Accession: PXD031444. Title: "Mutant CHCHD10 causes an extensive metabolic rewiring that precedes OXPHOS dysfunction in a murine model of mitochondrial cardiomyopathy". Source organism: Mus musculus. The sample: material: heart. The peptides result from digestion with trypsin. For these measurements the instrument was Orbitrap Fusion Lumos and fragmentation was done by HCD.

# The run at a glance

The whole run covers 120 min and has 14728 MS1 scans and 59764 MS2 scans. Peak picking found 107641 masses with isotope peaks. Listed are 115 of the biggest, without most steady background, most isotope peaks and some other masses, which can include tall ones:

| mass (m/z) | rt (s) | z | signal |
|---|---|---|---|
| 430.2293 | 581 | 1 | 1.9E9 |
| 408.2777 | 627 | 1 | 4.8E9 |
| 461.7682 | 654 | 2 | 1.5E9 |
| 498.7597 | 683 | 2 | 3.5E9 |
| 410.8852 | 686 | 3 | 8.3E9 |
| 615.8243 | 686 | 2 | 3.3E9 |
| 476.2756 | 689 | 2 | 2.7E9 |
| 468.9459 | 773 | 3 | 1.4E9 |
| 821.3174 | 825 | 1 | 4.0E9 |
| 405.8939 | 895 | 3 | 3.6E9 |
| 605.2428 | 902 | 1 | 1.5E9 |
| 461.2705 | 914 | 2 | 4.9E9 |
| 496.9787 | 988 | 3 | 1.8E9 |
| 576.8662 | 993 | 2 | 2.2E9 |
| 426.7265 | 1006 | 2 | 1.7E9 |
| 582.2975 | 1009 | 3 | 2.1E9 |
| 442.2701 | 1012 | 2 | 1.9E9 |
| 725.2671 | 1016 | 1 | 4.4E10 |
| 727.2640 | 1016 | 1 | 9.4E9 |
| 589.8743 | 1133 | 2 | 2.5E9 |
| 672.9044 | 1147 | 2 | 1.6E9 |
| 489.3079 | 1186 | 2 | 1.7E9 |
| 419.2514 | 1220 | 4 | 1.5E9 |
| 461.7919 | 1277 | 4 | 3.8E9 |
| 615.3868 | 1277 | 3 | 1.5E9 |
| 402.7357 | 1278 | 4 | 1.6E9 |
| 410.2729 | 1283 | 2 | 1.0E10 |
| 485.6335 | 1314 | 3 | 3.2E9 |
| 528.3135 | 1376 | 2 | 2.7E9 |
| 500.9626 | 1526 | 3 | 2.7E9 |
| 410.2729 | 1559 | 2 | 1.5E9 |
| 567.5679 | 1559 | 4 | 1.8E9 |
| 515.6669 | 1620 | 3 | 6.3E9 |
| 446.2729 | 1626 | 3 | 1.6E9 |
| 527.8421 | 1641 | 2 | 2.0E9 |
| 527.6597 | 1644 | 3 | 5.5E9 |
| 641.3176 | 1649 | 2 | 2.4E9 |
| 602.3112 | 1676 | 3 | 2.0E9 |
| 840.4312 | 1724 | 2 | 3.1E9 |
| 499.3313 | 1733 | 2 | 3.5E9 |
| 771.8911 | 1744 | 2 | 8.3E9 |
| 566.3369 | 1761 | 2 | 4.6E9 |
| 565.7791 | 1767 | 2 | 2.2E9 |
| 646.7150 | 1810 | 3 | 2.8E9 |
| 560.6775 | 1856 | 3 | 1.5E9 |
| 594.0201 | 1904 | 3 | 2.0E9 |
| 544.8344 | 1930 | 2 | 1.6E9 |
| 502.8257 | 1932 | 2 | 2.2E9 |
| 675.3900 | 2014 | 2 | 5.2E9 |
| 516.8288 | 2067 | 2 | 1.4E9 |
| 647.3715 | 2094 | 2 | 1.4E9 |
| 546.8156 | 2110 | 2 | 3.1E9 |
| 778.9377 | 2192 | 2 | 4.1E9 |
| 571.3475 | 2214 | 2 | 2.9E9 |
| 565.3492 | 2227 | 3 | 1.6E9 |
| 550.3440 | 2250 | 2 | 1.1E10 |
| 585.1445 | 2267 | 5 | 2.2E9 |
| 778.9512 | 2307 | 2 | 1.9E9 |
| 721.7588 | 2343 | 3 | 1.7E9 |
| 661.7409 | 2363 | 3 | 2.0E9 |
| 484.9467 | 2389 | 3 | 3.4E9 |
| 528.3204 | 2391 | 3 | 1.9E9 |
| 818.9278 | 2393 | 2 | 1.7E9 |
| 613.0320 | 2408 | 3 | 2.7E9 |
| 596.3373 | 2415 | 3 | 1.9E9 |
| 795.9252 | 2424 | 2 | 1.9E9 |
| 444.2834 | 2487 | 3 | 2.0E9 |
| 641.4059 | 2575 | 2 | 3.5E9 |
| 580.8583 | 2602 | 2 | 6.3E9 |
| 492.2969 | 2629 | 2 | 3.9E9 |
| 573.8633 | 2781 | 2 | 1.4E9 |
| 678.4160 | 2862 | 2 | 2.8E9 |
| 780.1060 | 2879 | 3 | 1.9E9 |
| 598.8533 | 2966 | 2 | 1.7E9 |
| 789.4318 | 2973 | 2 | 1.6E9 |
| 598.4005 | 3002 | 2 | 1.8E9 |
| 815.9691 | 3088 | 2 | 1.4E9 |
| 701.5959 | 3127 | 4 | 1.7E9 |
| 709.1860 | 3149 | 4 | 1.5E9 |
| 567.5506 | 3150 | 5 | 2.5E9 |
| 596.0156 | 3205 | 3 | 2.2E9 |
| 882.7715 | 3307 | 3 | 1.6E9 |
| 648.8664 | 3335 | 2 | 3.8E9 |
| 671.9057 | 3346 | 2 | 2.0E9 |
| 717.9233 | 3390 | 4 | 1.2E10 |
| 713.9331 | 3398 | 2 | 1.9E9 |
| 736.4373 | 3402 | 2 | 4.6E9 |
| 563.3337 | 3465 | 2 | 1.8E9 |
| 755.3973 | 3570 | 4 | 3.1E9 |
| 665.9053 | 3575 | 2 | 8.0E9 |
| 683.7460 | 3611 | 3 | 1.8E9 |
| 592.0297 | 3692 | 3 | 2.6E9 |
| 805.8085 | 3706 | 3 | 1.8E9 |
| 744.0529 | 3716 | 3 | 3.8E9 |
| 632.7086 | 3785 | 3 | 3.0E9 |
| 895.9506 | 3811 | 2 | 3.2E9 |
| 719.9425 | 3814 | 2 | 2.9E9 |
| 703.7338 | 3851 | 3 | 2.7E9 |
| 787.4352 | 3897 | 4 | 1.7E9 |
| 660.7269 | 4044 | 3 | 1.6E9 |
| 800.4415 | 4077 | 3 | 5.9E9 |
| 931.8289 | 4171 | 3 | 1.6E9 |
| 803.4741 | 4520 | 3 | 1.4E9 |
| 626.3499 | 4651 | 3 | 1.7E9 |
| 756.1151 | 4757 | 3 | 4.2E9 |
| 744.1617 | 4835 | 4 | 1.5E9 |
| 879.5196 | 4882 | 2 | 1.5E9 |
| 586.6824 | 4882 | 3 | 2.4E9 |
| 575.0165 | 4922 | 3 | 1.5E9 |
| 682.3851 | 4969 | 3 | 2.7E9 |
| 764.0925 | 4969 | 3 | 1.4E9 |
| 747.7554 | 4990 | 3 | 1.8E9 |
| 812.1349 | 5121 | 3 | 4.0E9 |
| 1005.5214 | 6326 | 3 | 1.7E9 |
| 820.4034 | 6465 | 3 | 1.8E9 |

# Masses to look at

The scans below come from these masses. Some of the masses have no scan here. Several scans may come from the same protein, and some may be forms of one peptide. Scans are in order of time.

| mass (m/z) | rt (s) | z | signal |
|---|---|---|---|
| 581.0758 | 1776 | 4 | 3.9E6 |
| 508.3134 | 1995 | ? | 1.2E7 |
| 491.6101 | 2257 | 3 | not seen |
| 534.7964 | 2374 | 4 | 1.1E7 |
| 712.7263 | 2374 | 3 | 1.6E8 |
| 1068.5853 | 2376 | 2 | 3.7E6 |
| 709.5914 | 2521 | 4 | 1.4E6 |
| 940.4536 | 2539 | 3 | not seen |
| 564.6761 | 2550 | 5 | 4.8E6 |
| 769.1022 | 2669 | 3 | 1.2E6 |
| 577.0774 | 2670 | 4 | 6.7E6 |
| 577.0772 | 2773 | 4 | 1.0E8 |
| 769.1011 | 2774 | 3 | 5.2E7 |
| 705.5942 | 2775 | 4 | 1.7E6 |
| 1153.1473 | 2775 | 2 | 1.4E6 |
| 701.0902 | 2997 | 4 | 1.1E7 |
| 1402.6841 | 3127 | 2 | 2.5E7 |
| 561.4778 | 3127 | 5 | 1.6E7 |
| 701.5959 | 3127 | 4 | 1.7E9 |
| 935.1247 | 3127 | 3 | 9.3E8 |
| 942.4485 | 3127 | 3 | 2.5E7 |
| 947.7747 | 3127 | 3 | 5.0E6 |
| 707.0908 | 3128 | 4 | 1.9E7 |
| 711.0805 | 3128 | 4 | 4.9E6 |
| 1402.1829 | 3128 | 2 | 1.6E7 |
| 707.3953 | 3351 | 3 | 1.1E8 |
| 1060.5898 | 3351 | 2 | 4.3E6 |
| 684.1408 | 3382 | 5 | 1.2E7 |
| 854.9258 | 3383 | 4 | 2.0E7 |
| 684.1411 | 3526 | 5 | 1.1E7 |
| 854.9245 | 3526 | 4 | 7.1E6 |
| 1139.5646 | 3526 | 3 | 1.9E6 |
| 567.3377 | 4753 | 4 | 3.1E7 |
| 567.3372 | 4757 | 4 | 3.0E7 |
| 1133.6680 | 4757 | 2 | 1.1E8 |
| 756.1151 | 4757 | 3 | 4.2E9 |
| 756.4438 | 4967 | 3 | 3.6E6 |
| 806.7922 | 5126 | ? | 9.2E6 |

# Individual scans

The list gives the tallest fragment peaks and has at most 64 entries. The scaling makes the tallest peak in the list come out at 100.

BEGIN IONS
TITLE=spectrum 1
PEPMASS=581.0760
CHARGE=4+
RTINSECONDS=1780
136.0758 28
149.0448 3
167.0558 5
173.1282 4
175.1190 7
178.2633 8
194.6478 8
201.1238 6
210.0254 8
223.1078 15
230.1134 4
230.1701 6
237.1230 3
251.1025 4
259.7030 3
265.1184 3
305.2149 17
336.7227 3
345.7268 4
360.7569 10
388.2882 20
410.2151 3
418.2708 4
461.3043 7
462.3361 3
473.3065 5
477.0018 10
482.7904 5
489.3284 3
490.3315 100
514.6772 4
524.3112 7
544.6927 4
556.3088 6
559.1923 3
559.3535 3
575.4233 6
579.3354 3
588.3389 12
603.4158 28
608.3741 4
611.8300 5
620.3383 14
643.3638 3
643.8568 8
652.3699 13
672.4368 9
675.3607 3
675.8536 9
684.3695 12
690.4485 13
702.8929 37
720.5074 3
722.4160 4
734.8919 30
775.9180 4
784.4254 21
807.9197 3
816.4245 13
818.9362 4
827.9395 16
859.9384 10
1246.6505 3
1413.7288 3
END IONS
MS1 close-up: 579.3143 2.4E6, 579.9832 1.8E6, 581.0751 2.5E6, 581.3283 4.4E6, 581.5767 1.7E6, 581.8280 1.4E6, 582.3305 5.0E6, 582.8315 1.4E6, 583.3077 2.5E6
Shortlist:
  GK[+304.2071]LSYTQQM[+15.9949]EDLK[+304.2071]R (prob. 99%)
Matched peaks:
y1: 175.1190
y3: 720.5074
y3²⁺: 360.7569
y4²⁺: 418.2708
y5²⁺: 482.7904
y6²⁺: 556.3088
y7²⁺: 620.3383
y8²⁺: 684.3695
y9²⁺: 734.8919
y10²⁺: 816.4245
y11²⁺: 859.9384
b2: 490.3315
b3: 603.4158
b4: 690.4485
b4²⁺: 345.7268
y6-CH4SO²⁺: 524.3112
y7-CH4SO²⁺: 588.3389
y7-NH3²⁺: 611.8300
y8-CH4SO²⁺: 652.3699
y8-H2O²⁺: 675.3607
y8-NH3²⁺: 675.8536
y9-CH4SO²⁺: 702.8929
y10-CH4SO²⁺: 784.4254
y11-CH4SO²⁺: 827.9395
b2-NH3: 473.3065
b4-H2O: 672.4368
b4-H2O²⁺: 336.7227
a2: 462.3361
a3: 575.4233
int. LS-CO: 173.1282
int. LS: 201.1238
int. SY-CO: 223.1078
int. TQ: 230.1134
int. YT-CO: 237.1230
int. SY: 251.1025
int. YT: 265.1184
imm Y: 136.0758
whole tag: 305.2149

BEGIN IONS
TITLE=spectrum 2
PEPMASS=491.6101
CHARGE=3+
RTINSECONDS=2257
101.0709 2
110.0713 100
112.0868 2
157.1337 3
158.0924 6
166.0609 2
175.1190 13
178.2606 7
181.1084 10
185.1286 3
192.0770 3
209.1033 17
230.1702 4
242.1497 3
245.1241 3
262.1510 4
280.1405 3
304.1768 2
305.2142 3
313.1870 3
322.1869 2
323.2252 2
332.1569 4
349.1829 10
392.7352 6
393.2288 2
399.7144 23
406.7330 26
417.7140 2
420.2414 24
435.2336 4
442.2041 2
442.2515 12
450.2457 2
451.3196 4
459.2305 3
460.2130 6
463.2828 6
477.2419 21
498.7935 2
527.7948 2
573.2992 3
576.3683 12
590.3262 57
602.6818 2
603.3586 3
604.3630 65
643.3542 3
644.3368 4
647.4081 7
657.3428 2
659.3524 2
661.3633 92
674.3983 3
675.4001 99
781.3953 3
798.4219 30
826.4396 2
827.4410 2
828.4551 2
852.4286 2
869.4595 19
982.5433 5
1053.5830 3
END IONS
Shortlist:
  [+304.2071]-N[+0.9840]ALAHALQSSR (prob. 99%)
Matched peaks:
y1: 175.1190
y2: 262.1510
y3: 349.1829
y4: 477.2419
y5: 590.3262
y6: 661.3633
y7: 798.4219
y7²⁺: 399.7144
y8: 869.4595
y8²⁺: 435.2336
y9: 982.5433
y10: 1053.5830
b1: 420.2414
b3: 604.3630
b4: 675.4001
b5²⁺: 406.7330
b6²⁺: 442.2515
b7²⁺: 498.7935
y1-NH3: 158.0924
y2-NH3: 245.1241
y3-NH3: 332.1569
y4-H2O: 459.2305
y4-NH3: 460.2130
y5-NH3: 573.2992
y6-H2O: 643.3542
y6-NH3: 644.3368
y7-NH3: 781.3953
y8-NH3: 852.4286
a2: 463.2828
a3: 576.3683
a4: 647.4081
int. AL-CO: 157.1337
int. AH-CO: 181.1084
int. AL: 185.1286
int. AH: 209.1033
int. LQ: 242.1497
int. AHA: 280.1405
int. ALQ: 313.1870
int. LAH: 322.1869
int. HALQ: 450.2457
imm Q: 101.0709
imm H: 110.0713
imm R-NH3: 112.0868
whole tag: 305.2142

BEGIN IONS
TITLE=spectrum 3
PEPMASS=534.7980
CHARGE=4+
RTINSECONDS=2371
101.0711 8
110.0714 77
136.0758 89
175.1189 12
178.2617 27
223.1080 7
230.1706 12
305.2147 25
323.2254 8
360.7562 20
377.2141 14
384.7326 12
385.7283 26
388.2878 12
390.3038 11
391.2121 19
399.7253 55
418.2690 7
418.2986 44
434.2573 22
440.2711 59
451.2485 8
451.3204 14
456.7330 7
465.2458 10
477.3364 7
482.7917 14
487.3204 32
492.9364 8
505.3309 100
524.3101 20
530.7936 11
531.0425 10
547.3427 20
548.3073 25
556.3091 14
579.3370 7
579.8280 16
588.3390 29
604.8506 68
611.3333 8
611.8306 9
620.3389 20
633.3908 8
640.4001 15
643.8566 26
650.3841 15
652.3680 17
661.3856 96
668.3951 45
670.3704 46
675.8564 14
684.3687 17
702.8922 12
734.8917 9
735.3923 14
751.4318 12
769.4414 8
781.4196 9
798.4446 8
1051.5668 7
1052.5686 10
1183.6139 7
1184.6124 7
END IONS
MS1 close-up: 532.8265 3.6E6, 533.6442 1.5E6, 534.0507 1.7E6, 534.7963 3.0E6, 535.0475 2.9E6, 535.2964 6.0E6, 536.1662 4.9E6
Against scan 1, this peptide measures about 185.11 Da lighter. Shared peaks include that scan's y1, y3²⁺, y4²⁺, y5²⁺, y6²⁺, y7²⁺, y8²⁺ and y9²⁺. Shifted by that mass: scan 1's b3 to 418.2986 (b1 here), b4 to 505.3309 (b2 here).
Shortlist:
  [+304.2071]-LSYTQQM[+15.9949]EDLK[+304.2071]R (prob. 99%)
Matched peaks:
y1: 175.1189
y3²⁺: 360.7562
y4²⁺: 418.2690
y5²⁺: 482.7917
y6²⁺: 556.3091
y7²⁺: 620.3389
y8²⁺: 684.3687
y9²⁺: 734.8917
b1: 418.2986
b2: 505.3309
b3: 668.3951
b4: 769.4414
y6-CH4SO²⁺: 524.3101
y7-CH4SO²⁺: 588.3390
y7-H2O²⁺: 611.3333
y7-NH3²⁺: 611.8306
y8-CH4SO²⁺: 652.3680
y8-NH3²⁺: 675.8564
y9-CH4SO²⁺: 702.8922
b2-H2O: 487.3204
b3-H2O: 650.3841
b4-H2O: 751.4318
a1: 390.3038
a2: 477.3364
a3: 640.4001
imm Q: 101.0711
imm Y: 136.0758
whole tag: 305.2147
y9²⁺ 13C: 735.3923

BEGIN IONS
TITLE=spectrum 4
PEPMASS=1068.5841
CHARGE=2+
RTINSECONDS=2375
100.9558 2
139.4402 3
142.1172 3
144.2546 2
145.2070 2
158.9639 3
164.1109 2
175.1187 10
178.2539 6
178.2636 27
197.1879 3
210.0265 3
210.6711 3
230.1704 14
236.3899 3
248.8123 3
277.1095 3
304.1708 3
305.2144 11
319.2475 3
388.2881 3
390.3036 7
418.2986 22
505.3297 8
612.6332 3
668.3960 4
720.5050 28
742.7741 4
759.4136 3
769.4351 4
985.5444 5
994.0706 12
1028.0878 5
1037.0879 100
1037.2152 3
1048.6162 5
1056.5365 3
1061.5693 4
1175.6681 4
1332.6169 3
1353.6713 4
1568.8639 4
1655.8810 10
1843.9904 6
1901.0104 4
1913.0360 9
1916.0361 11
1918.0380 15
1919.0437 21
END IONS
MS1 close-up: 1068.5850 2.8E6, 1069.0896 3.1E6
Same neutral mass as scan 3, in a different charge state and at about the same time. Recurring here: that scan's b1, b2, b3, b4 and y1.
Shortlist:
  [+304.2071]-LSYTQQM[+15.9949]EDLK[+304.2071]R (prob. 99%)
Matched peaks:
y1: 175.1187
y3: 720.5050
b1: 418.2986
b2: 505.3297
b3: 668.3960
b4: 769.4351
y7-CH4SO: 1175.6681
a1: 390.3036
whole tag: 305.2144

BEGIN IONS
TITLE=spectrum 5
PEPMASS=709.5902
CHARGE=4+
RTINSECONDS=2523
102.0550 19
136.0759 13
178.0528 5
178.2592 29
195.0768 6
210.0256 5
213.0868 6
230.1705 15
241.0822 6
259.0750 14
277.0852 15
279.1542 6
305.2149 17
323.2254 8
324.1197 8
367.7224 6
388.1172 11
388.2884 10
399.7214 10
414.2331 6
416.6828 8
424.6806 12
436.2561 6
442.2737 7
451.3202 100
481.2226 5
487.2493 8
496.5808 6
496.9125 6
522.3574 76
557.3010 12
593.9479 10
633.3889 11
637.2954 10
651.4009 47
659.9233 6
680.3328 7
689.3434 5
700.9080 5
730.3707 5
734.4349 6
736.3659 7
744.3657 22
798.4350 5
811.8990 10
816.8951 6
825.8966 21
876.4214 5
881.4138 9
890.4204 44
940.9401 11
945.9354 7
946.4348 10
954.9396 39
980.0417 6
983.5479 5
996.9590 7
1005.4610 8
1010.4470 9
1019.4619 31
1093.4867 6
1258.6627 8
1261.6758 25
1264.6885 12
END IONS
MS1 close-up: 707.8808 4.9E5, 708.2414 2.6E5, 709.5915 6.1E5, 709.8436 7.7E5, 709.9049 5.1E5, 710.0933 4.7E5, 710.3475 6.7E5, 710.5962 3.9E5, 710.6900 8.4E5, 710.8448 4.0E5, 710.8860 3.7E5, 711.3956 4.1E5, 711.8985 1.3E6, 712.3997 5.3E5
Shortlist: no reliable match

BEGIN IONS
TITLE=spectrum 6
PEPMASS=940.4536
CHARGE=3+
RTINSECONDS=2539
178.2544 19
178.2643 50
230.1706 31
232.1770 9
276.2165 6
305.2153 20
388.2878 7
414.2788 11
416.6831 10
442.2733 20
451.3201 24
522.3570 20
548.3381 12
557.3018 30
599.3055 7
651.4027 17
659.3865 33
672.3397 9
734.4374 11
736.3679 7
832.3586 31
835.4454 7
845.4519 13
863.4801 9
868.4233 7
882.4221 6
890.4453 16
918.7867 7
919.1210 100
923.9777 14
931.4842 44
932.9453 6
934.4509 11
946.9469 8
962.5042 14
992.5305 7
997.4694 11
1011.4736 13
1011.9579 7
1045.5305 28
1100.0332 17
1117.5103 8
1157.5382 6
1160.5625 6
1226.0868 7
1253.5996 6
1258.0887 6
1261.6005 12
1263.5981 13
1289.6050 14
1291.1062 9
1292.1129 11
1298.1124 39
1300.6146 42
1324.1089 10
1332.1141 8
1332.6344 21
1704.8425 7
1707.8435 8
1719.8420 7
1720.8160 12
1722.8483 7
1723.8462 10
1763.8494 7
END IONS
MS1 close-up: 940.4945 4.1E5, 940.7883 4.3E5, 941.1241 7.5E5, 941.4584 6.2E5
Shortlist:
  [+304.2071]-HDC[+57.0215]DLLREQYEEEM[+15.9949]EAK[+304.2071] (prob. 99%)
Matched peaks:
y1: 451.3201
y2: 522.3570
y3: 651.4027
b1: 442.2733
b2: 557.3018
b4: 832.3586
b4²⁺: 416.6831
b8²⁺: 672.3397
b9²⁺: 736.3679
b11: 1763.8494
b11²⁺: 882.4221
b12²⁺: 946.9469
b13²⁺: 1011.4736
y4-CH4SO: 734.4374
y5-CH4SO: 863.4801
b7-NH3²⁺: 599.3055
a1: 414.2788
precursor-CH4SO³⁺: 919.1210
precursor-H2O³⁺: 934.4509
whole tag: 305.2153

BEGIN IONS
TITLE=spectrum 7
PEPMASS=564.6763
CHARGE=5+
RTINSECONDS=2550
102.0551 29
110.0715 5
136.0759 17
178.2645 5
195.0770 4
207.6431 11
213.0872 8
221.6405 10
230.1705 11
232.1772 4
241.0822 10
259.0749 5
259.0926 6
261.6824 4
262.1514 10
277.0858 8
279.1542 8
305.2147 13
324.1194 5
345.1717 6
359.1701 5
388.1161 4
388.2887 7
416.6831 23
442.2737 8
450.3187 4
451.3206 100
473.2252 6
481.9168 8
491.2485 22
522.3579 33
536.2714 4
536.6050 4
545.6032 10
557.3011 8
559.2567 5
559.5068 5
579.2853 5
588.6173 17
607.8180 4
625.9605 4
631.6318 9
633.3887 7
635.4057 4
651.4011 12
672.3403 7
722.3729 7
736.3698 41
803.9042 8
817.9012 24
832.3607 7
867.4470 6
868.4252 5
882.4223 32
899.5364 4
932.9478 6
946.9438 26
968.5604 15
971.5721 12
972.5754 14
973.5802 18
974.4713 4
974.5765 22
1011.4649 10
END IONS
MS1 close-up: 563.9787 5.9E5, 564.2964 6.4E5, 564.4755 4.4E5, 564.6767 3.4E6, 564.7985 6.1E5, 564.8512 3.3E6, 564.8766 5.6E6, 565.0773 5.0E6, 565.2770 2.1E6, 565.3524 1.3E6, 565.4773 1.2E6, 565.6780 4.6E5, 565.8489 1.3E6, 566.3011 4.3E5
Same neutral mass as scan 6, at another charge and at about the same time. The peaks in common include that scan's b8²⁺, b9²⁺, b11²⁺, b12²⁺, b13²⁺, y1, y2 and y3.
Shortlist:
  [+304.2071]-HDC[+57.0215]DLLREQYEEEM[+15.9949]EAK[+304.2071] (prob. 99%)
Matched peaks:
y1: 451.3206
y2: 522.3579
y2²⁺: 261.6824
y3: 651.4011
b1: 442.2737
b1²⁺: 221.6405
b2: 557.3011
b2²⁺: 279.1542
b3²⁺: 359.1701
b4: 832.3607
b4²⁺: 416.6831
b5²⁺: 473.2252
b7²⁺: 607.8180
b8²⁺: 672.3403
b9²⁺: 736.3698
b9³⁺: 491.2485
b10²⁺: 817.9012
b10³⁺: 545.6032
b11²⁺: 882.4223
b11³⁺: 588.6173
b12²⁺: 946.9438
b12³⁺: 631.6318
b13²⁺: 1011.4649
y3-H2O: 633.3887
int. EE-H2O: 241.0822
int. EM[+15.9949]-H2O: 259.0749
int. EE: 259.0926
int. EM[+15.9949]: 277.0858
imm E: 102.0551
imm H: 110.0715
imm Y: 136.0759
whole tag: 305.2147

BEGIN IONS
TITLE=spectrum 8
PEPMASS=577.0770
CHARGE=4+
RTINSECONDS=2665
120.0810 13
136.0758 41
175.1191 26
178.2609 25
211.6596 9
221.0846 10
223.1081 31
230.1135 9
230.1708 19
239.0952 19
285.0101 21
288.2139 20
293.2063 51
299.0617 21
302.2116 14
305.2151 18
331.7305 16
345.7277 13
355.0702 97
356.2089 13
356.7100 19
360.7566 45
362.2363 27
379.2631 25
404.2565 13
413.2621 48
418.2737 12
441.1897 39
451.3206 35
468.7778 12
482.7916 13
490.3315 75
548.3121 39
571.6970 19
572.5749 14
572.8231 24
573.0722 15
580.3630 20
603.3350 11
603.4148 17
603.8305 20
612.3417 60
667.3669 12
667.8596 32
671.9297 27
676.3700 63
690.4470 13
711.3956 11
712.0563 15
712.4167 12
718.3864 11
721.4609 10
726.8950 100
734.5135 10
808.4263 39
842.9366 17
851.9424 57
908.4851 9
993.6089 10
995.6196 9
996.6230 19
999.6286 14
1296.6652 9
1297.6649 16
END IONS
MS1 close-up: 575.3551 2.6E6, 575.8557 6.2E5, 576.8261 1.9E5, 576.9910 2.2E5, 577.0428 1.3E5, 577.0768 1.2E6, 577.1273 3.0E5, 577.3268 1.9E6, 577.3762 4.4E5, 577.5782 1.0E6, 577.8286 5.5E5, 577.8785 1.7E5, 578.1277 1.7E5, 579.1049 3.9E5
Against scan 1, the neutral mass is about 16.00 Da lighter. The peaks in common include that scan's b2, b3, b4, b4²⁺, y1, y3²⁺, y4²⁺ and y5²⁺. Shifted by that mass, divided by the ion's charge: scan 1's y6²⁺ to 548.3121, y7²⁺ to 612.3417, y8²⁺ to 676.3700, y9²⁺ to 726.8950, y10²⁺ to 808.4263.
Shortlist:
  GK[+304.2071]LSYTQQMEDLK[+304.2071]R (prob. 99%)
Matched peaks:
y1: 175.1191
y3²⁺: 360.7566
y4²⁺: 418.2737
y5²⁺: 482.7916
y6²⁺: 548.3121
y7²⁺: 612.3417
y8²⁺: 676.3700
y9²⁺: 726.8950
y10²⁺: 808.4263
y11²⁺: 851.9424
y12²⁺: 908.4851
b2: 490.3315
b3: 603.4148
b3²⁺: 302.2116
b4: 690.4470
b4²⁺: 345.7277
y7-H2O²⁺: 603.3350
y7-NH3²⁺: 603.8305
y8-H2O²⁺: 667.3669
y8-NH3²⁺: 667.8596
y9-NH3²⁺: 718.3864
y11-H2O²⁺: 842.9366
b3-H2O²⁺: 293.2063
b6-H2O²⁺: 468.7778
precursor-H2O⁴⁺: 572.5749
precursor-NH3⁴⁺: 572.8231
int. TQ: 230.1135
imm Y: 136.0758
whole tag: 305.2151
precursor-NH3⁴⁺ 13C: 573.0722

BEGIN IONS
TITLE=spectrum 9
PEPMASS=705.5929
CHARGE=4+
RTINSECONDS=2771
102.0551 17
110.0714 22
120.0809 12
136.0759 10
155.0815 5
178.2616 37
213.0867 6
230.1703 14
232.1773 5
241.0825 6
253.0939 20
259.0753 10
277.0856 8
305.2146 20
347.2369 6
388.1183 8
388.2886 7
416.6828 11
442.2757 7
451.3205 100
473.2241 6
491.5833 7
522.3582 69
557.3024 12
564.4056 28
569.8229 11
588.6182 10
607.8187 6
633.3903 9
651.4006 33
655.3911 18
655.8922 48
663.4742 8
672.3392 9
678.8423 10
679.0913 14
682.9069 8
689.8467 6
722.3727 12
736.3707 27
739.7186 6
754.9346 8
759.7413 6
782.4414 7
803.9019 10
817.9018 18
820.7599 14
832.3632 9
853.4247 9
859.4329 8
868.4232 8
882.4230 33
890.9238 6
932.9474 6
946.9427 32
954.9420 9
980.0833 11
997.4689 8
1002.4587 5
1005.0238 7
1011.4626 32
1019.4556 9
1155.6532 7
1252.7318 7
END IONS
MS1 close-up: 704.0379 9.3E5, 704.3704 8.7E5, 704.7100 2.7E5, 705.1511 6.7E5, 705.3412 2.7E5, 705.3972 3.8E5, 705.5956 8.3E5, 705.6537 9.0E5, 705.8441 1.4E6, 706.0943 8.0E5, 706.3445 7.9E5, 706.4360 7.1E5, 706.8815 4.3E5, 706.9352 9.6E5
The same neutral mass as scan 7, in a different charge state, but 4 min later. Recurring here: that scan's b10²⁺, b11²⁺, b11³⁺, b12²⁺, b13²⁺, y1, y2 and y3.
Shortlist:
  [+304.2071]-HDC[+57.0215]DLLREQYEEEM[+15.9949]EAK[+304.2071] (prob. 99%)
Matched peaks:
y1: 451.3205
y2: 522.3582
y3: 651.4006
b1: 442.2757
b2: 557.3024
b4: 832.3632
b4²⁺: 416.6828
b5²⁺: 473.2241
b7²⁺: 607.8187
b8²⁺: 672.3392
b9²⁺: 736.3707
b10²⁺: 817.9018
b11²⁺: 882.4230
b11³⁺: 588.6182
b12²⁺: 946.9427
b13²⁺: 1011.4626
y3-H2O: 633.3903
b13-H2O²⁺: 1002.4587
int. EM[+15.9949]-H2O: 259.0753
int. EM[+15.9949]: 277.0856
imm E: 102.0551
imm H: 110.0714
imm Y: 136.0759
whole tag: 305.2146

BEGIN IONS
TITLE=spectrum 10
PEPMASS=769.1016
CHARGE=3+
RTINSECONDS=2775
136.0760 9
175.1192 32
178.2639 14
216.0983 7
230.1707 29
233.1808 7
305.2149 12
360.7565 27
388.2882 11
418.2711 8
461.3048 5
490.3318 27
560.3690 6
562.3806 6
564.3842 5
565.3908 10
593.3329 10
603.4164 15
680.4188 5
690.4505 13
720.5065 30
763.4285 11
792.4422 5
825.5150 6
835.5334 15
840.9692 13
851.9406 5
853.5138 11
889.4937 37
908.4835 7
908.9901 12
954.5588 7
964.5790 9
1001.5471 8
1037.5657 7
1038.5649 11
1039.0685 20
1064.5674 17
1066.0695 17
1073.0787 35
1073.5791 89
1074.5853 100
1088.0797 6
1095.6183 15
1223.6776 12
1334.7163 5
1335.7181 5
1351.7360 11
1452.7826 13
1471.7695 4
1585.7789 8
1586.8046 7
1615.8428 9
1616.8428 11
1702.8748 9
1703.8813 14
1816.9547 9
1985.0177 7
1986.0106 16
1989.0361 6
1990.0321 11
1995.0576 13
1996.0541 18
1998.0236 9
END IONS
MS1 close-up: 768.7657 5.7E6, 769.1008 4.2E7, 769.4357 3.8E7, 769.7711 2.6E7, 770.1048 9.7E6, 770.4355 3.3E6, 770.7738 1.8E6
The same neutral mass as scan 8, at another charge, but 2 min later. Shared peaks include scan 8's b2, b3, b4, y1, y3²⁺, y4²⁺, y11²⁺ and y12²⁺.
Shortlist:
  GK[+304.2071]LSYTQQMEDLK[+304.2071]R (prob. 99%)
Matched peaks:
y1: 175.1192
y3: 720.5065
y3²⁺: 360.7565
y4: 835.5334
y4²⁺: 418.2711
y5: 964.5790
y6: 1095.6183
y7: 1223.6776
y8: 1351.7360
y9: 1452.7826
y10: 1615.8428
y11: 1702.8748
y11²⁺: 851.9406
y12²⁺: 908.4835
b2: 490.3318
b3: 603.4164
b4: 690.4505
b5: 853.5138
b6: 954.5588
b11: 1585.7789
y8-NH3: 1334.7163
a5: 825.5150
precursor-NH3³⁺: 763.4285
imm Y: 136.0760
whole tag: 305.2149
y12²⁺ 13C: 908.9901
y8-NH3 13C: 1335.7181
y10 13C: 1616.8428
y11 13C: 1703.8813

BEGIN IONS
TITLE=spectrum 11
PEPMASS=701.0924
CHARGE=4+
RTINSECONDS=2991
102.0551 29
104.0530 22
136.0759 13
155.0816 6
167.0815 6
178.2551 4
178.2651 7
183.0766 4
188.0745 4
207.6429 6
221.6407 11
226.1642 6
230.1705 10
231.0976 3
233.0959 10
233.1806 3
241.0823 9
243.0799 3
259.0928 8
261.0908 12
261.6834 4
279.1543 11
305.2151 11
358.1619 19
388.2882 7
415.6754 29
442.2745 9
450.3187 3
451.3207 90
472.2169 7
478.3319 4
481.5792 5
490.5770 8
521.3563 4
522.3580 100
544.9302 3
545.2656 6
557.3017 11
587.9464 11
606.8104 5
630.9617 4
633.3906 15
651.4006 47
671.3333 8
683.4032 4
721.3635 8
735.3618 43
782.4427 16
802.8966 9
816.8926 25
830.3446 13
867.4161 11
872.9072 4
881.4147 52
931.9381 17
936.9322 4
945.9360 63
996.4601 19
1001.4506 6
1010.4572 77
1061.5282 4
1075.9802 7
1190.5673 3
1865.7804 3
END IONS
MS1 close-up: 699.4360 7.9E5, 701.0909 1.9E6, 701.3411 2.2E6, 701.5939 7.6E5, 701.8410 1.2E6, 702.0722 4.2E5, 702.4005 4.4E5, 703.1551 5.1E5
Shortlist: none found

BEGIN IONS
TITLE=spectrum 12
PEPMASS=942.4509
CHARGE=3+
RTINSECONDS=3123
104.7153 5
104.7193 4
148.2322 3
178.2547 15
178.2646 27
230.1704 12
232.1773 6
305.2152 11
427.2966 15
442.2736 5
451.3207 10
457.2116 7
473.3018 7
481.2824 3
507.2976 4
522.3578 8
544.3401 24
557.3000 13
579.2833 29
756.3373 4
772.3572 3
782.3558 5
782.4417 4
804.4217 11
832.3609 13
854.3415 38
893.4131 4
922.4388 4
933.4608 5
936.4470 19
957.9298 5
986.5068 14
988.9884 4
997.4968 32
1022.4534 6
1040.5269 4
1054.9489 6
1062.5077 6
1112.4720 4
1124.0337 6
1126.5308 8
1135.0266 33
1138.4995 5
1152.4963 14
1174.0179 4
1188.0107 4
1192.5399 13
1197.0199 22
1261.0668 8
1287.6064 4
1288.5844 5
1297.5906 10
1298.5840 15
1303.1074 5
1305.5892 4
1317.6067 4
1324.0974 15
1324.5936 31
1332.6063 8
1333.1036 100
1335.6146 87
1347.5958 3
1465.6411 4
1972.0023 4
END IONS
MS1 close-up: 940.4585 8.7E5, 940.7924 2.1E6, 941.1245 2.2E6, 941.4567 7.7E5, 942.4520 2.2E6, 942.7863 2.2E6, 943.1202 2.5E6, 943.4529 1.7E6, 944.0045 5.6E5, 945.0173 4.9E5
Relative to scan 7, the neutral mass is about 5.99 Da heavier. Shared peaks include scan 7's b1, b2, y1 and y2.
Shortlist:
  [+304.2071]-HDC[+57.0215]DLLREQYEEEMEAK[+304.2071] with a sodium ion in place of a proton (+21.982 Da); the site is not settled (prob. 90%)
Matched peaks:
y1: 451.3207
y2: 522.3578
y4: 782.4417
y6: 1040.5269
y13: 1972.0023
y13²⁺: 986.5068
y15²⁺: 1135.0266
y16²⁺: 1192.5399
b1: 442.2736
b2: 557.3000
b4: 854.3415
b11²⁺: 893.4131
b12²⁺: 957.9298
b13²⁺: 1022.4534
b15²⁺: 1152.4963
b16²⁺: 1188.0107
b6-H2O: 1062.5077
precursor-H2O³⁺: 936.4470
whole tag: 305.2152

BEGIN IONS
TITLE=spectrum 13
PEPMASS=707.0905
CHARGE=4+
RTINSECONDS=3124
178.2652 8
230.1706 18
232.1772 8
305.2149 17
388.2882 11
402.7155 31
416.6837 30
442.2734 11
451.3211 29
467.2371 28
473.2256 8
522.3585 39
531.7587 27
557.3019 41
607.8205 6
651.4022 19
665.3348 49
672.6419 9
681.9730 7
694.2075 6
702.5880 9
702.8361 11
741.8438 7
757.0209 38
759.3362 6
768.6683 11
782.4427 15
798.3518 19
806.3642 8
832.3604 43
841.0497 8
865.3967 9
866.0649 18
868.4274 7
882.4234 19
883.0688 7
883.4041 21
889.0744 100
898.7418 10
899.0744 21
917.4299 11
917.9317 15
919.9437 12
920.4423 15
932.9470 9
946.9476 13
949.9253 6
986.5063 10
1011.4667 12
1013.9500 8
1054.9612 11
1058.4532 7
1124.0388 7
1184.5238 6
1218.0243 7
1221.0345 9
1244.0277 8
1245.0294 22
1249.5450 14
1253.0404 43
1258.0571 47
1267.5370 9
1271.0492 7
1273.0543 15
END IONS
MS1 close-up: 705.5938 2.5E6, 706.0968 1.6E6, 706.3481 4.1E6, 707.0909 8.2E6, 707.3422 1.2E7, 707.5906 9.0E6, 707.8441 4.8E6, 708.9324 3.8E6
Same neutral mass as scan 12, at another charge and at about the same time. A modification may sit on another residue here, which would move the fragments between the two sites. Recurring here: that scan's b1, b2, y1, y2 and y4.
Shortlist:
  [+304.2071]-HDC[+57.0215]DLLREQYEEEMEAK[+304.2071] plus a sodium ion in place of a proton (+21.982 Da), site not determined (prob. 90%)
Matched peaks:
y1: 451.3211
y2: 522.3585
y3: 651.4022
y4: 782.4427
y5²⁺: 467.2371
y6²⁺: 531.7587
y9²⁺: 741.8438
y10²⁺: 806.3642
y13³⁺: 665.3348
y15³⁺: 757.0209
b1: 442.2734
b2: 557.3019
b4: 832.3604
b4²⁺: 416.6837
b5²⁺: 473.2256
b7²⁺: 607.8205
b11²⁺: 882.4234
b12²⁺: 946.9476
b13³⁺: 681.9730
b15³⁺: 768.6683
b13-NH3²⁺: 1013.9500
precursor-H2O⁴⁺: 702.5880
precursor-NH3⁴⁺: 702.8361
whole tag: 305.2149

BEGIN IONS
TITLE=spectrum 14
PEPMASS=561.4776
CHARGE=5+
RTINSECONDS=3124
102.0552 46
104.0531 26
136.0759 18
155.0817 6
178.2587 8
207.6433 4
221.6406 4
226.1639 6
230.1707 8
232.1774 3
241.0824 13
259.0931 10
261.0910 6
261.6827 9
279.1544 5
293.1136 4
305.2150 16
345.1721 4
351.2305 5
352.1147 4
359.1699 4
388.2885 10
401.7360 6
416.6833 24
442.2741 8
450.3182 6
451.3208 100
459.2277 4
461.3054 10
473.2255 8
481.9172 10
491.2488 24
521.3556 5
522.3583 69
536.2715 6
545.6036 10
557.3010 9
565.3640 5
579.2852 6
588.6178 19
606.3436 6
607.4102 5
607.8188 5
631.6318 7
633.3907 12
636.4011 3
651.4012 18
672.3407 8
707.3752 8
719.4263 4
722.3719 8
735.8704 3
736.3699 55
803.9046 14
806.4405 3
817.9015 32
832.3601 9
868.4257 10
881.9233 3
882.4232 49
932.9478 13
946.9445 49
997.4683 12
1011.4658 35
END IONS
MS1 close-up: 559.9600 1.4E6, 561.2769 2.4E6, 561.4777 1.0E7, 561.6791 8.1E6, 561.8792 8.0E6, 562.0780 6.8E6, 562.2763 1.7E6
Against scan 6, the neutral mass is about 15.99 Da lighter. The peaks in common include scan 6's b8²⁺, b9²⁺, b11²⁺, b12²⁺, b13²⁺, y1, y2 and y3.
Shortlist:
  [+304.2071]-HDC[+57.0215]DLLREQYEEEMEAK[+304.2071] (prob. 99%)
Matched peaks:
y1: 451.3208
y1²⁺: 226.1639
y2: 522.3583
y2²⁺: 261.6827
y3: 651.4012
b1: 442.2741
b1²⁺: 221.6406
b2: 557.3010
b2²⁺: 279.1544
b3²⁺: 359.1699
b4: 832.3601
b4²⁺: 416.6833
b5²⁺: 473.2255
b7²⁺: 607.8188
b8²⁺: 672.3407
b9²⁺: 736.3699
b9³⁺: 491.2488
b10²⁺: 817.9015
b10³⁺: 545.6036
b11²⁺: 882.4232
b11³⁺: 588.6178
b12²⁺: 946.9445
b12³⁺: 631.6318
b13²⁺: 1011.4658
y3-H2O: 633.3907
int. EE-H2O: 241.0824
int. EE: 259.0931
int. EM: 261.0910
int. YE: 293.1136
imm E: 102.0552
imm M: 104.0531
imm Y: 136.0759
whole tag: 305.2150

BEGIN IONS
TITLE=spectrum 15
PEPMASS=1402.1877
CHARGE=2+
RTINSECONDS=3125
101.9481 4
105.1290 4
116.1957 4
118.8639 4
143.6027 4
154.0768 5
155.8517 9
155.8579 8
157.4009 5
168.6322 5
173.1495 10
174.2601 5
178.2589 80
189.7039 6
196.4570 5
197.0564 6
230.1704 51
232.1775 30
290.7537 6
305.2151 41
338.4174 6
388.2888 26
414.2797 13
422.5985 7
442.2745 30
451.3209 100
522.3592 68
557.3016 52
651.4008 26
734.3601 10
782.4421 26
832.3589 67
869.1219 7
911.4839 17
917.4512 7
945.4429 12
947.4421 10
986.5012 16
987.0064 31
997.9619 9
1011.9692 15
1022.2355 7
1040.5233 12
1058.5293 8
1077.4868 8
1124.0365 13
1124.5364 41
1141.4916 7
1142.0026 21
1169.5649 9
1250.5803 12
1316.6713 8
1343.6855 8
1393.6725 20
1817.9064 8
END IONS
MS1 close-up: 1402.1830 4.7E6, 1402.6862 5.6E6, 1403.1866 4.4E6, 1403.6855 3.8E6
Same neutral mass as scan 14, in a different charge state and at about the same time. The peaks in common include scan 14's b1, b2, b4, y1, y2 and y3.
Shortlist:
  [+304.2071]-HDC[+57.0215]DLLREQYEEEMEAK[+304.2071] (prob. 99%)
Matched peaks:
y1: 451.3209
y2: 522.3592
y3: 651.4008
y4: 782.4421
y5: 911.4839
y6: 1040.5233
y7: 1169.5649
y13²⁺: 986.5012
y15²⁺: 1124.0365
b1: 442.2745
b2: 557.3016
b4: 832.3589
b5: 945.4429
b6: 1058.5293
a1: 414.2797
a5: 917.4512
precursor-NH3²⁺: 1393.6725
whole tag: 305.2151
y13²⁺ 13C: 987.0064

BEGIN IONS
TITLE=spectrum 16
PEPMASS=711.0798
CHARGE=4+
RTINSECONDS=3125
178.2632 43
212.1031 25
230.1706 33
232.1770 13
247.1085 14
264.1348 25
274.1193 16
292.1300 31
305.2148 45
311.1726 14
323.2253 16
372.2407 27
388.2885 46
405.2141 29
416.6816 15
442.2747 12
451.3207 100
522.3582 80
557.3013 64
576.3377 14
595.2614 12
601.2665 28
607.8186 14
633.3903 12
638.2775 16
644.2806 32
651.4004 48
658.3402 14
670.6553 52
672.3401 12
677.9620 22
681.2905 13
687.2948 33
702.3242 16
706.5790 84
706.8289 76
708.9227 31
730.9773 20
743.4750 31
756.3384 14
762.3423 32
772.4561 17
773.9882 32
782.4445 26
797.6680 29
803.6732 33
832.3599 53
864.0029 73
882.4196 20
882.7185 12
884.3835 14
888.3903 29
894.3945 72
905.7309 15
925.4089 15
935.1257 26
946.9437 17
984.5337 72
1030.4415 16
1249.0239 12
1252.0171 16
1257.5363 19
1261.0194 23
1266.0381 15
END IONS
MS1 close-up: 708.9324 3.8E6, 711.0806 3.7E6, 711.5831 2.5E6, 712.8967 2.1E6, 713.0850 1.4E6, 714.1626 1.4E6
Relative to scan 15, this peptide measures about 37.93 Da heavier. The peaks in common include that scan's b1, b2, b4, y1, y2, y3 and y4.
Shortlist:
  [+304.2071]-HDC[+57.0215]DLLREQYEEEMEAK[+304.2071] and a calcium ion in place of two protons (+37.947 Da), position not fixed by the fragments (prob. 90%)
Matched peaks:
y1: 451.3207
y2: 522.3582
y3: 651.4004
y4: 782.4445
y11³⁺: 595.2614
y13³⁺: 670.6553
y15³⁺: 762.3423
b1: 442.2747
b2: 557.3013
b4: 832.3599
b4²⁺: 416.6816
b7²⁺: 607.8186
b8²⁺: 672.3401
b11²⁺: 882.4196
b12²⁺: 946.9437
b13²⁺: 1030.4415
b13³⁺: 687.2948
b14³⁺: 730.9773
b15³⁺: 773.9882
b16³⁺: 797.6680
y3-H2O: 633.3903
precursor-H2O⁴⁺: 706.5790
precursor-NH3⁴⁺: 706.8289
int. QY-CO: 264.1348
int. QY: 292.1300
whole tag: 305.2148

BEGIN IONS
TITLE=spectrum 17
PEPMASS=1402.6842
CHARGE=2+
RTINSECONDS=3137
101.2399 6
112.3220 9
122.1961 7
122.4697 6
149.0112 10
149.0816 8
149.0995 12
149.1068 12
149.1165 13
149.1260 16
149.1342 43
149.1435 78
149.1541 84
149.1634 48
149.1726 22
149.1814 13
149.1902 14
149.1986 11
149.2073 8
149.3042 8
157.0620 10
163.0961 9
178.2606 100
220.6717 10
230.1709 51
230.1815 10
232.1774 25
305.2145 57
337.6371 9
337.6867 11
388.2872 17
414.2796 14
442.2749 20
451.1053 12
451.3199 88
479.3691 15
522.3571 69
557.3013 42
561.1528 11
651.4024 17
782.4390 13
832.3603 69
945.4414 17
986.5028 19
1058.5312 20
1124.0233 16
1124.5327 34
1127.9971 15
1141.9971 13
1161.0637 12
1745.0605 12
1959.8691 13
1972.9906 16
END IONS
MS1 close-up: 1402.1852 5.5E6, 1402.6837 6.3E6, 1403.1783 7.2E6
Shortlist:
  [+304.2071]-HDC[+57.0215]DLLREQYEEEMEAK[+304.2071] selected as M+1 (prob. 90%)
  [+304.2071]-HDC[+57.0215]DLLREQ[+0.9840]YEEEMEAK[+304.2071] (prob. 10%)
The 1 Da shift has two readings: isotope or deamidation.
Matched peaks (best match):
y1: 451.3199
y2: 522.3571
y3: 651.4024
y4: 782.4390
y13²⁺: 986.5028
y15²⁺: 1124.0233
b1: 442.2749
b2: 557.3013
b4: 832.3603
b5: 945.4414
b6: 1058.5312
a1: 414.2796
whole tag: 305.2145
y15²⁺ 13C: 1124.5327

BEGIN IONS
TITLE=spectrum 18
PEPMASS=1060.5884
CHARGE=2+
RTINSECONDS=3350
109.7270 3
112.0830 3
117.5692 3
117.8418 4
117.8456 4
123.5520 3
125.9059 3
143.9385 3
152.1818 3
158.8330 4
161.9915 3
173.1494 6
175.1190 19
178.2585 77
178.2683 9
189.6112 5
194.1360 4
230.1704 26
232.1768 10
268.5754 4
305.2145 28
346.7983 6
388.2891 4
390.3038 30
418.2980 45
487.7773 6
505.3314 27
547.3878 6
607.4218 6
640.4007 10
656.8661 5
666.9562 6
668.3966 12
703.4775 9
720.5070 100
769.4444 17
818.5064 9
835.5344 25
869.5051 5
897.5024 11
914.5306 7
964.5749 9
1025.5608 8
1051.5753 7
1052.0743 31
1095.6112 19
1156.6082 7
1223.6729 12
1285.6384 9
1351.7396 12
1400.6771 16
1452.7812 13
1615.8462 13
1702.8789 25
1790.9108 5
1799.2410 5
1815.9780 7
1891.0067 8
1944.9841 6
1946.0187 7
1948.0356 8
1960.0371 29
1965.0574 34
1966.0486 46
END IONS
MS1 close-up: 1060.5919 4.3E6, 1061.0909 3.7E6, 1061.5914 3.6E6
Relative to scan 4, the neutral mass is about 15.99 Da lighter. Shared peaks include that scan's b1, b2, b3, b4, y1 and y3.
Shortlist:
  [+304.2071]-LSYTQQMEDLK[+304.2071]R (prob. 99%)
Matched peaks:
y1: 175.1190
y2: 607.4218
y3: 720.5070
y4: 835.5344
y5: 964.5749
y6: 1095.6112
y7: 1223.6729
y8: 1351.7396
y9: 1452.7812
y10: 1615.8462
y11: 1702.8789
b1: 418.2980
b2: 505.3314
b3: 668.3966
b4: 769.4444
b5: 897.5024
b6: 1025.5608
b7: 1156.6082
b8: 1285.6384
b9: 1400.6771
y3-NH3: 703.4775
y4-NH3: 818.5064
a1: 390.3038
a3: 640.4007
a5: 869.5051
precursor-H2O²⁺: 1051.5753
precursor-NH3²⁺: 1052.0743
whole tag: 305.2145

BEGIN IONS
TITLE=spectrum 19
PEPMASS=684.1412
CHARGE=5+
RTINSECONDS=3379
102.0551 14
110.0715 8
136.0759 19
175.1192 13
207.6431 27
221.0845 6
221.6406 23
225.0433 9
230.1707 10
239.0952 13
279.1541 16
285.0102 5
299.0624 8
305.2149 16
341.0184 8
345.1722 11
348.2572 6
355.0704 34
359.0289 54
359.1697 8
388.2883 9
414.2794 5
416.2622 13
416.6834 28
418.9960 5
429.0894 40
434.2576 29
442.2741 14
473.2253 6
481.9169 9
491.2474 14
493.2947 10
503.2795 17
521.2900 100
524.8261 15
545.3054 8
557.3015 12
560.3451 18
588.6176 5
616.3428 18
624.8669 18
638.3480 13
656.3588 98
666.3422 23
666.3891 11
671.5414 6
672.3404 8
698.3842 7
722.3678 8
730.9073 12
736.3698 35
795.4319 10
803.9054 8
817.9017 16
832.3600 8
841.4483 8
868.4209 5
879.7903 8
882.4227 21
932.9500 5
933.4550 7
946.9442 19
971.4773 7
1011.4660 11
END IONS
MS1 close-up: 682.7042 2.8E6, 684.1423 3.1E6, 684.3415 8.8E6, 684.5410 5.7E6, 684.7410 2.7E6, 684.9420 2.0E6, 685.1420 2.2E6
Compared with scan 7, this peptide measures about 597.32 Da heavier. Recurring here: scan 7's b8²⁺, b9²⁺, b9³⁺, b10²⁺, b11²⁺, b11³⁺, b12²⁺ and b13²⁺. Moved by the same mass, divided by the ion's charge: that scan's y2²⁺ to 560.3451 (y7²⁺ here).
Shortlist:
  [+304.2071]-HDC[+57.0215]DLLREQYEEEM[+15.9949]EAK[+304.2071]AELQR (prob. 99%)
Matched peaks:
y1: 175.1192
y3: 416.2622
y4: 545.3054
y5: 616.3428
y6²⁺: 524.8261
y7²⁺: 560.3451
y8²⁺: 624.8669
y9²⁺: 698.3842
b1: 442.2741
b1²⁺: 221.6406
b2: 557.3015
b2²⁺: 279.1541
b3²⁺: 359.1697
b4: 832.3600
b4²⁺: 416.6834
b5²⁺: 473.2253
b8²⁺: 672.3404
b9²⁺: 736.3698
b9³⁺: 491.2474
b10²⁺: 817.9017
b11²⁺: 882.4227
b11³⁺: 588.6176
b12²⁺: 946.9442
b13²⁺: 1011.4660
y9-CH4SO²⁺: 666.3891
a1: 414.2794
imm E: 102.0551
imm H: 110.0715
imm Y: 136.0759
whole tag: 305.2149

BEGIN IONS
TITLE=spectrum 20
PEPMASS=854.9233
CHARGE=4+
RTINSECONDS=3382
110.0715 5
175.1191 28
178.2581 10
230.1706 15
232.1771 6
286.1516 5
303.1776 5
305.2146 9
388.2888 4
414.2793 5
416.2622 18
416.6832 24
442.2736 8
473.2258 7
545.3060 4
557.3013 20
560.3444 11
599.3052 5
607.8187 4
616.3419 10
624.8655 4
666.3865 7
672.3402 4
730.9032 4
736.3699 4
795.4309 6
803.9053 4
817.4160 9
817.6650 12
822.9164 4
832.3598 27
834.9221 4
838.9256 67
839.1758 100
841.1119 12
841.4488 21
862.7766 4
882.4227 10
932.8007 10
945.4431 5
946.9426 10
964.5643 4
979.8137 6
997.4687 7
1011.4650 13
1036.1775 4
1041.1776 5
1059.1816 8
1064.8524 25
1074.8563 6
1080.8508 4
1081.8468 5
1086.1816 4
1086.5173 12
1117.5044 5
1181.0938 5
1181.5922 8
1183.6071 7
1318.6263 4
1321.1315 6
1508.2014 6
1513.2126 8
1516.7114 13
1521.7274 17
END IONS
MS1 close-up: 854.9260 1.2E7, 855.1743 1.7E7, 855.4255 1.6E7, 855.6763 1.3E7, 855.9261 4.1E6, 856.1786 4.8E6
Same neutral mass as scan 19, in a different charge state and at about the same time. Shared peaks include scan 19's b12²⁺, b13²⁺, y1, y3, y4, y5, y7²⁺ and y8²⁺.
Shortlist:
  [+304.2071]-HDC[+57.0215]DLLREQYEEEM[+15.9949]EAK[+304.2071]AELQR (prob. 99%)
Matched peaks:
y1: 175.1191
y2: 303.1776
y3: 416.2622
y4: 545.3060
y5: 616.3419
y7²⁺: 560.3444
y8²⁺: 624.8655
b1: 442.2736
b2: 557.3013
b4: 832.3598
b4²⁺: 416.6832
b5: 945.4431
b5²⁺: 473.2258
b7²⁺: 607.8187
b8²⁺: 672.3402
b9²⁺: 736.3699
b11²⁺: 882.4227
b12²⁺: 946.9426
b13²⁺: 1011.4650
y2-NH3: 286.1516
a1: 414.2793
precursor-CH4SO⁴⁺: 838.9256
imm H: 110.0715
whole tag: 305.2146
precursor-CH4SO⁴⁺ 13C: 839.1758

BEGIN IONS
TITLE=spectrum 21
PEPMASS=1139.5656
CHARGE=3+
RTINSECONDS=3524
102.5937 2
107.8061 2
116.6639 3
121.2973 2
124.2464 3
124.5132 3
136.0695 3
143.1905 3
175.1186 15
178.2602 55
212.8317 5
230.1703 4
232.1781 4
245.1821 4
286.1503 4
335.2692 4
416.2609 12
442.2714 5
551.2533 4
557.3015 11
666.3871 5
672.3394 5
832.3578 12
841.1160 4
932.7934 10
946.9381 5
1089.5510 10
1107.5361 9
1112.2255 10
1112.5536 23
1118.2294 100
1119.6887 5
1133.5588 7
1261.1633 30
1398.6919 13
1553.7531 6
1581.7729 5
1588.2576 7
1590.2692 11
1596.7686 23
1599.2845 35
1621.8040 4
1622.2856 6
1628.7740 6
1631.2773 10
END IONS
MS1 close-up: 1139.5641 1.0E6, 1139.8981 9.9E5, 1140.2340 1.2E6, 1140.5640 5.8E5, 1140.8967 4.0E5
Same neutral mass as scan 19, at another charge, but 2 min later. The peaks in common include that scan's b1, b2, b4, b8²⁺, b12²⁺, y1 and y3.
Shortlist:
  [+304.2071]-HDC[+57.0215]DLLREQYEEEM[+15.9949]EAK[+304.2071]AELQR (prob. 90%)
Matched peaks:
y1: 175.1186
y3: 416.2609
y7: 1119.6887
b1: 442.2714
b2: 557.3015
b4: 832.3578
b8²⁺: 672.3394
b12²⁺: 946.9381
b21²⁺: 1621.8040
y2-NH3: 286.1503
precursor-CH4SO³⁺: 1118.2294
precursor-H2O³⁺: 1133.5588

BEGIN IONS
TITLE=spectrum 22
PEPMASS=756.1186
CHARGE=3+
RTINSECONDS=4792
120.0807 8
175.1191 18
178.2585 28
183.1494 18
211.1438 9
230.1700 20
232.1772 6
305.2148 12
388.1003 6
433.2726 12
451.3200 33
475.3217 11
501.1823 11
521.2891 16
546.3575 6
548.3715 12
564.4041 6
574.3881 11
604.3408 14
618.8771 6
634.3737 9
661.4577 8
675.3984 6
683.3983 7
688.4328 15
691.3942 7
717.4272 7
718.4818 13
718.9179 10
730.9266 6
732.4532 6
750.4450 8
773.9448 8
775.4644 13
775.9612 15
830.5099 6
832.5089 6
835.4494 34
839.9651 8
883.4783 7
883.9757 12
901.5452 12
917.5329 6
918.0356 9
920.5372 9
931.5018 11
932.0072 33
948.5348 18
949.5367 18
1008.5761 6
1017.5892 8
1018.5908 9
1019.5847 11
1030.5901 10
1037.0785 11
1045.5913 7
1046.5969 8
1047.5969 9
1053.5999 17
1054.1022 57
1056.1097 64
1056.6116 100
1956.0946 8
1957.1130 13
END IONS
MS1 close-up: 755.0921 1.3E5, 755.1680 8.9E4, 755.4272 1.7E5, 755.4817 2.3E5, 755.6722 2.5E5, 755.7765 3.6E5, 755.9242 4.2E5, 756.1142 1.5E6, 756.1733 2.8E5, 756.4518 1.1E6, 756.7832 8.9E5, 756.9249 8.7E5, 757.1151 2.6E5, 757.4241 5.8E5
Shortlist:
  [+304.2071]-QLEEK[+304.2071]EALISQLTR (prob. 99%)
Matched peaks:
y1: 175.1191
y5: 604.3408
y6: 717.4272
y7: 830.5099
y8: 901.5452
y9: 1030.5901
y13²⁺: 917.5329
b1: 433.2726
b2: 546.3575
b3: 675.3984
b5²⁺: 618.8771
b6²⁺: 683.3983
b7²⁺: 718.9179
b8²⁺: 775.4644
precursor-NH3³⁺: 750.4450
whole tag: 305.2148
b8²⁺ 13C: 775.9612
y13²⁺ 13C: 918.0356

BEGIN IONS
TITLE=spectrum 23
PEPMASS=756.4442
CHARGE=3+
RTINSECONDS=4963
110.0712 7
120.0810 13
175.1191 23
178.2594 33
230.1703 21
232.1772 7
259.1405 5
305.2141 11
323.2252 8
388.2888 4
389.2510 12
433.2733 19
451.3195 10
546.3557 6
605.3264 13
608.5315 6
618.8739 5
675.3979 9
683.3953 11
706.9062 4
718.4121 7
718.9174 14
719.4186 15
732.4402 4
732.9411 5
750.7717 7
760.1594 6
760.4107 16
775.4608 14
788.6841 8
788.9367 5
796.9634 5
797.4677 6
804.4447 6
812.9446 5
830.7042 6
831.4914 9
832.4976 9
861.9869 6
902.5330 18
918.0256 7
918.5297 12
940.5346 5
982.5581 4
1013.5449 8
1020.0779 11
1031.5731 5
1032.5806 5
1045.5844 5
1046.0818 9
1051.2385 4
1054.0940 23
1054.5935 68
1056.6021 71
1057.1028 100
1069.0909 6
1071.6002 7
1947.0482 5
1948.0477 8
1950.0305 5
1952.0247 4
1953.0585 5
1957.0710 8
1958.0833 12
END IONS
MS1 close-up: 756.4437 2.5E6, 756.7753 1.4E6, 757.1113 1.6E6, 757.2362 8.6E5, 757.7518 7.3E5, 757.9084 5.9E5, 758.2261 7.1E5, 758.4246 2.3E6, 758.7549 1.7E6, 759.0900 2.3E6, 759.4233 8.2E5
Relative to scan 22, the neutral mass is about 0.98 Da heavier. Recurring here: that scan's b1, b2, b3, b5²⁺, b6²⁺, b7²⁺, b8²⁺ and y1. Shifted by that mass: that scan's y5 to 605.3264, y6 to 718.4121, y7 to 831.4914, y8 to 902.5330, y9 to 1031.5731.
Shortlist:
  [+304.2071]-QLEEK[+304.2071]EALISQ[+0.9840]LTR (prob. 98%)
Matched peaks:
y1: 175.1191
y3: 389.2510
y5: 605.3264
y6: 718.4121
y7: 831.4914
y8: 902.5330
y9: 1031.5731
y10²⁺: 732.4402
y11²⁺: 796.9634
y13²⁺: 918.0256
b1: 433.2733
b2: 546.3557
b3: 675.3979
b4: 804.4447
b5²⁺: 618.8739
b6²⁺: 683.3953
b7²⁺: 718.9174
b8²⁺: 775.4608
y2-NH3: 259.1405
precursor-NH3³⁺: 750.7717
whole tag: 305.2141
b7²⁺ 13C: 719.4186
y10²⁺ 13C: 732.9411
y11²⁺ 13C: 797.4677
y7 13C: 832.4976
y13²⁺ 13C: 918.5297
y9 13C: 1032.5806

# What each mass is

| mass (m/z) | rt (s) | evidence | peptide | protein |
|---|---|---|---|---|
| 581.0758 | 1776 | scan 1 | GK[+304.2071]LSYTQQM[+15.9949]EDLK[+304.2071]R | Myh6 |
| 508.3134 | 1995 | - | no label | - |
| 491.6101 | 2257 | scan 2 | [+304.2071]-N[+0.9840]ALAHALQSSR | Myh6 (or a close relative) |
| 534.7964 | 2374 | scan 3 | [+304.2071]-LSYTQQM[+15.9949]EDLK[+304.2071]R | Myh6 |
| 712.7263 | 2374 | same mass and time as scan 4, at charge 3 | [+304.2071]-LSYTQQM[+15.9949]EDLK[+304.2071]R | Myh6 |
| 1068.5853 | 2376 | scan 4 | [+304.2071]-LSYTQQM[+15.9949]EDLK[+304.2071]R | Myh6 |
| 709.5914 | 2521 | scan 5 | no label | - |
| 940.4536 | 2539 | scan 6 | [+304.2071]-HDC[+57.0215]DLLREQYEEEM[+15.9949]EAK[+304.2071] | Myh6 |
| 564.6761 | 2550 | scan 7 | [+304.2071]-HDC[+57.0215]DLLREQYEEEM[+15.9949]EAK[+304.2071] | Myh6 |
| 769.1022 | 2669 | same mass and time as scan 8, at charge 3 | GK[+304.2071]LSYTQQMEDLK[+304.2071]R | Myh6 |
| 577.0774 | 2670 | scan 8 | GK[+304.2071]LSYTQQMEDLK[+304.2071]R | Myh6 |
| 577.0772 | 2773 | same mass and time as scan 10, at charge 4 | GK[+304.2071]LSYTQQMEDLK[+304.2071]R | Myh6 |
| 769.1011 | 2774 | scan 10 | GK[+304.2071]LSYTQQMEDLK[+304.2071]R | Myh6 |
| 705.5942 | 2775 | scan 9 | [+304.2071]-HDC[+57.0215]DLLREQYEEEM[+15.9949]EAK[+304.2071] | Myh6 |
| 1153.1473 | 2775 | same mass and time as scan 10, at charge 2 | GK[+304.2071]LSYTQQMEDLK[+304.2071]R | Myh6 |
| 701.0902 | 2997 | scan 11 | no label | - |
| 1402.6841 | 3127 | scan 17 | [+304.2071]-HDC[+57.0215]DLLREQYEEEMEAK[+304.2071] selected as M+1 | Myh6 |
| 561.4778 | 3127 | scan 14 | [+304.2071]-HDC[+57.0215]DLLREQYEEEMEAK[+304.2071] | Myh6 |
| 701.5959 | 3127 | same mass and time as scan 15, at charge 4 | [+304.2071]-HDC[+57.0215]DLLREQYEEEMEAK[+304.2071] | Myh6 |
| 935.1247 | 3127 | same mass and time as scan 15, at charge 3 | [+304.2071]-HDC[+57.0215]DLLREQYEEEMEAK[+304.2071] | Myh6 |
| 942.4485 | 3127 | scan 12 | [+304.2071]-HDC[+57.0215]DLLREQYEEEMEAK[+304.2071] + a sodium ion in place of a proton (+21.982 Da) (site open) | Myh6 |
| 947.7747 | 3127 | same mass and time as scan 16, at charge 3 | [+304.2071]-HDC[+57.0215]DLLREQYEEEMEAK[+304.2071] + a calcium ion in place of two protons (+37.947 Da) (site open) | Myh6 |
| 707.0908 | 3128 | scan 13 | [+304.2071]-HDC[+57.0215]DLLREQYEEEMEAK[+304.2071] with a sodium ion in place of a proton (+21.982 Da); the site is not settled | Myh6 |
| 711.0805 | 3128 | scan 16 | [+304.2071]-HDC[+57.0215]DLLREQYEEEMEAK[+304.2071] + a calcium ion in place of two protons (+37.947 Da) (site open) | Myh6 |
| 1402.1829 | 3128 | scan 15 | [+304.2071]-HDC[+57.0215]DLLREQYEEEMEAK[+304.2071] | Myh6 |
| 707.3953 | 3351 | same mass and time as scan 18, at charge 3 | [+304.2071]-LSYTQQMEDLK[+304.2071]R | Myh6 |
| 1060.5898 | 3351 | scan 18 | [+304.2071]-LSYTQQMEDLK[+304.2071]R | Myh6 |
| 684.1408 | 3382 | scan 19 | [+304.2071]-HDC[+57.0215]DLLREQYEEEM[+15.9949]EAK[+304.2071]AELQR | Myh6 |
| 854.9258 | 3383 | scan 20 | [+304.2071]-HDC[+57.0215]DLLREQYEEEM[+15.9949]EAK[+304.2071]AELQR | Myh6 |
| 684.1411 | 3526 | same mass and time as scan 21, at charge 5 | [+304.2071]-HDC[+57.0215]DLLREQYEEEM[+15.9949]EAK[+304.2071]AELQR | Myh6 |
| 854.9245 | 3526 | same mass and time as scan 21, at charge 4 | [+304.2071]-HDC[+57.0215]DLLREQYEEEM[+15.9949]EAK[+304.2071]AELQR | Myh6 |
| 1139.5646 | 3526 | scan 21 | [+304.2071]-HDC[+57.0215]DLLREQYEEEM[+15.9949]EAK[+304.2071]AELQR | Myh6 |
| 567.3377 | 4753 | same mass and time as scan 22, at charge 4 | [+304.2071]-QLEEK[+304.2071]EALISQLTR | Myh6 |
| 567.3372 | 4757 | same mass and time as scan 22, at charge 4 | [+304.2071]-QLEEK[+304.2071]EALISQLTR | Myh6 |
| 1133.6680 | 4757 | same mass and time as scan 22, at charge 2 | [+304.2071]-QLEEK[+304.2071]EALISQLTR | Myh6 |
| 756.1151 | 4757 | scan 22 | [+304.2071]-QLEEK[+304.2071]EALISQLTR | Myh6 |
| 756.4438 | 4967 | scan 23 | [+304.2071]-QLEEK[+304.2071]EALISQ[+0.9840]LTR | Myh6 |
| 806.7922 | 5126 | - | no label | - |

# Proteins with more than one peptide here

- Scans 1, 2, 3, 4, 6, 7, 8, 9, 10, 12, 13, 14, 15, 16, 17, 18, 19, 20, 21, 22 and 23: 6 peptides of Myosin-6 (Myh6, Q02566). These scans cover residues 1292-1319 and 1329-1361 of its 1938 residues. 1 of the peptides could also come from a close relative.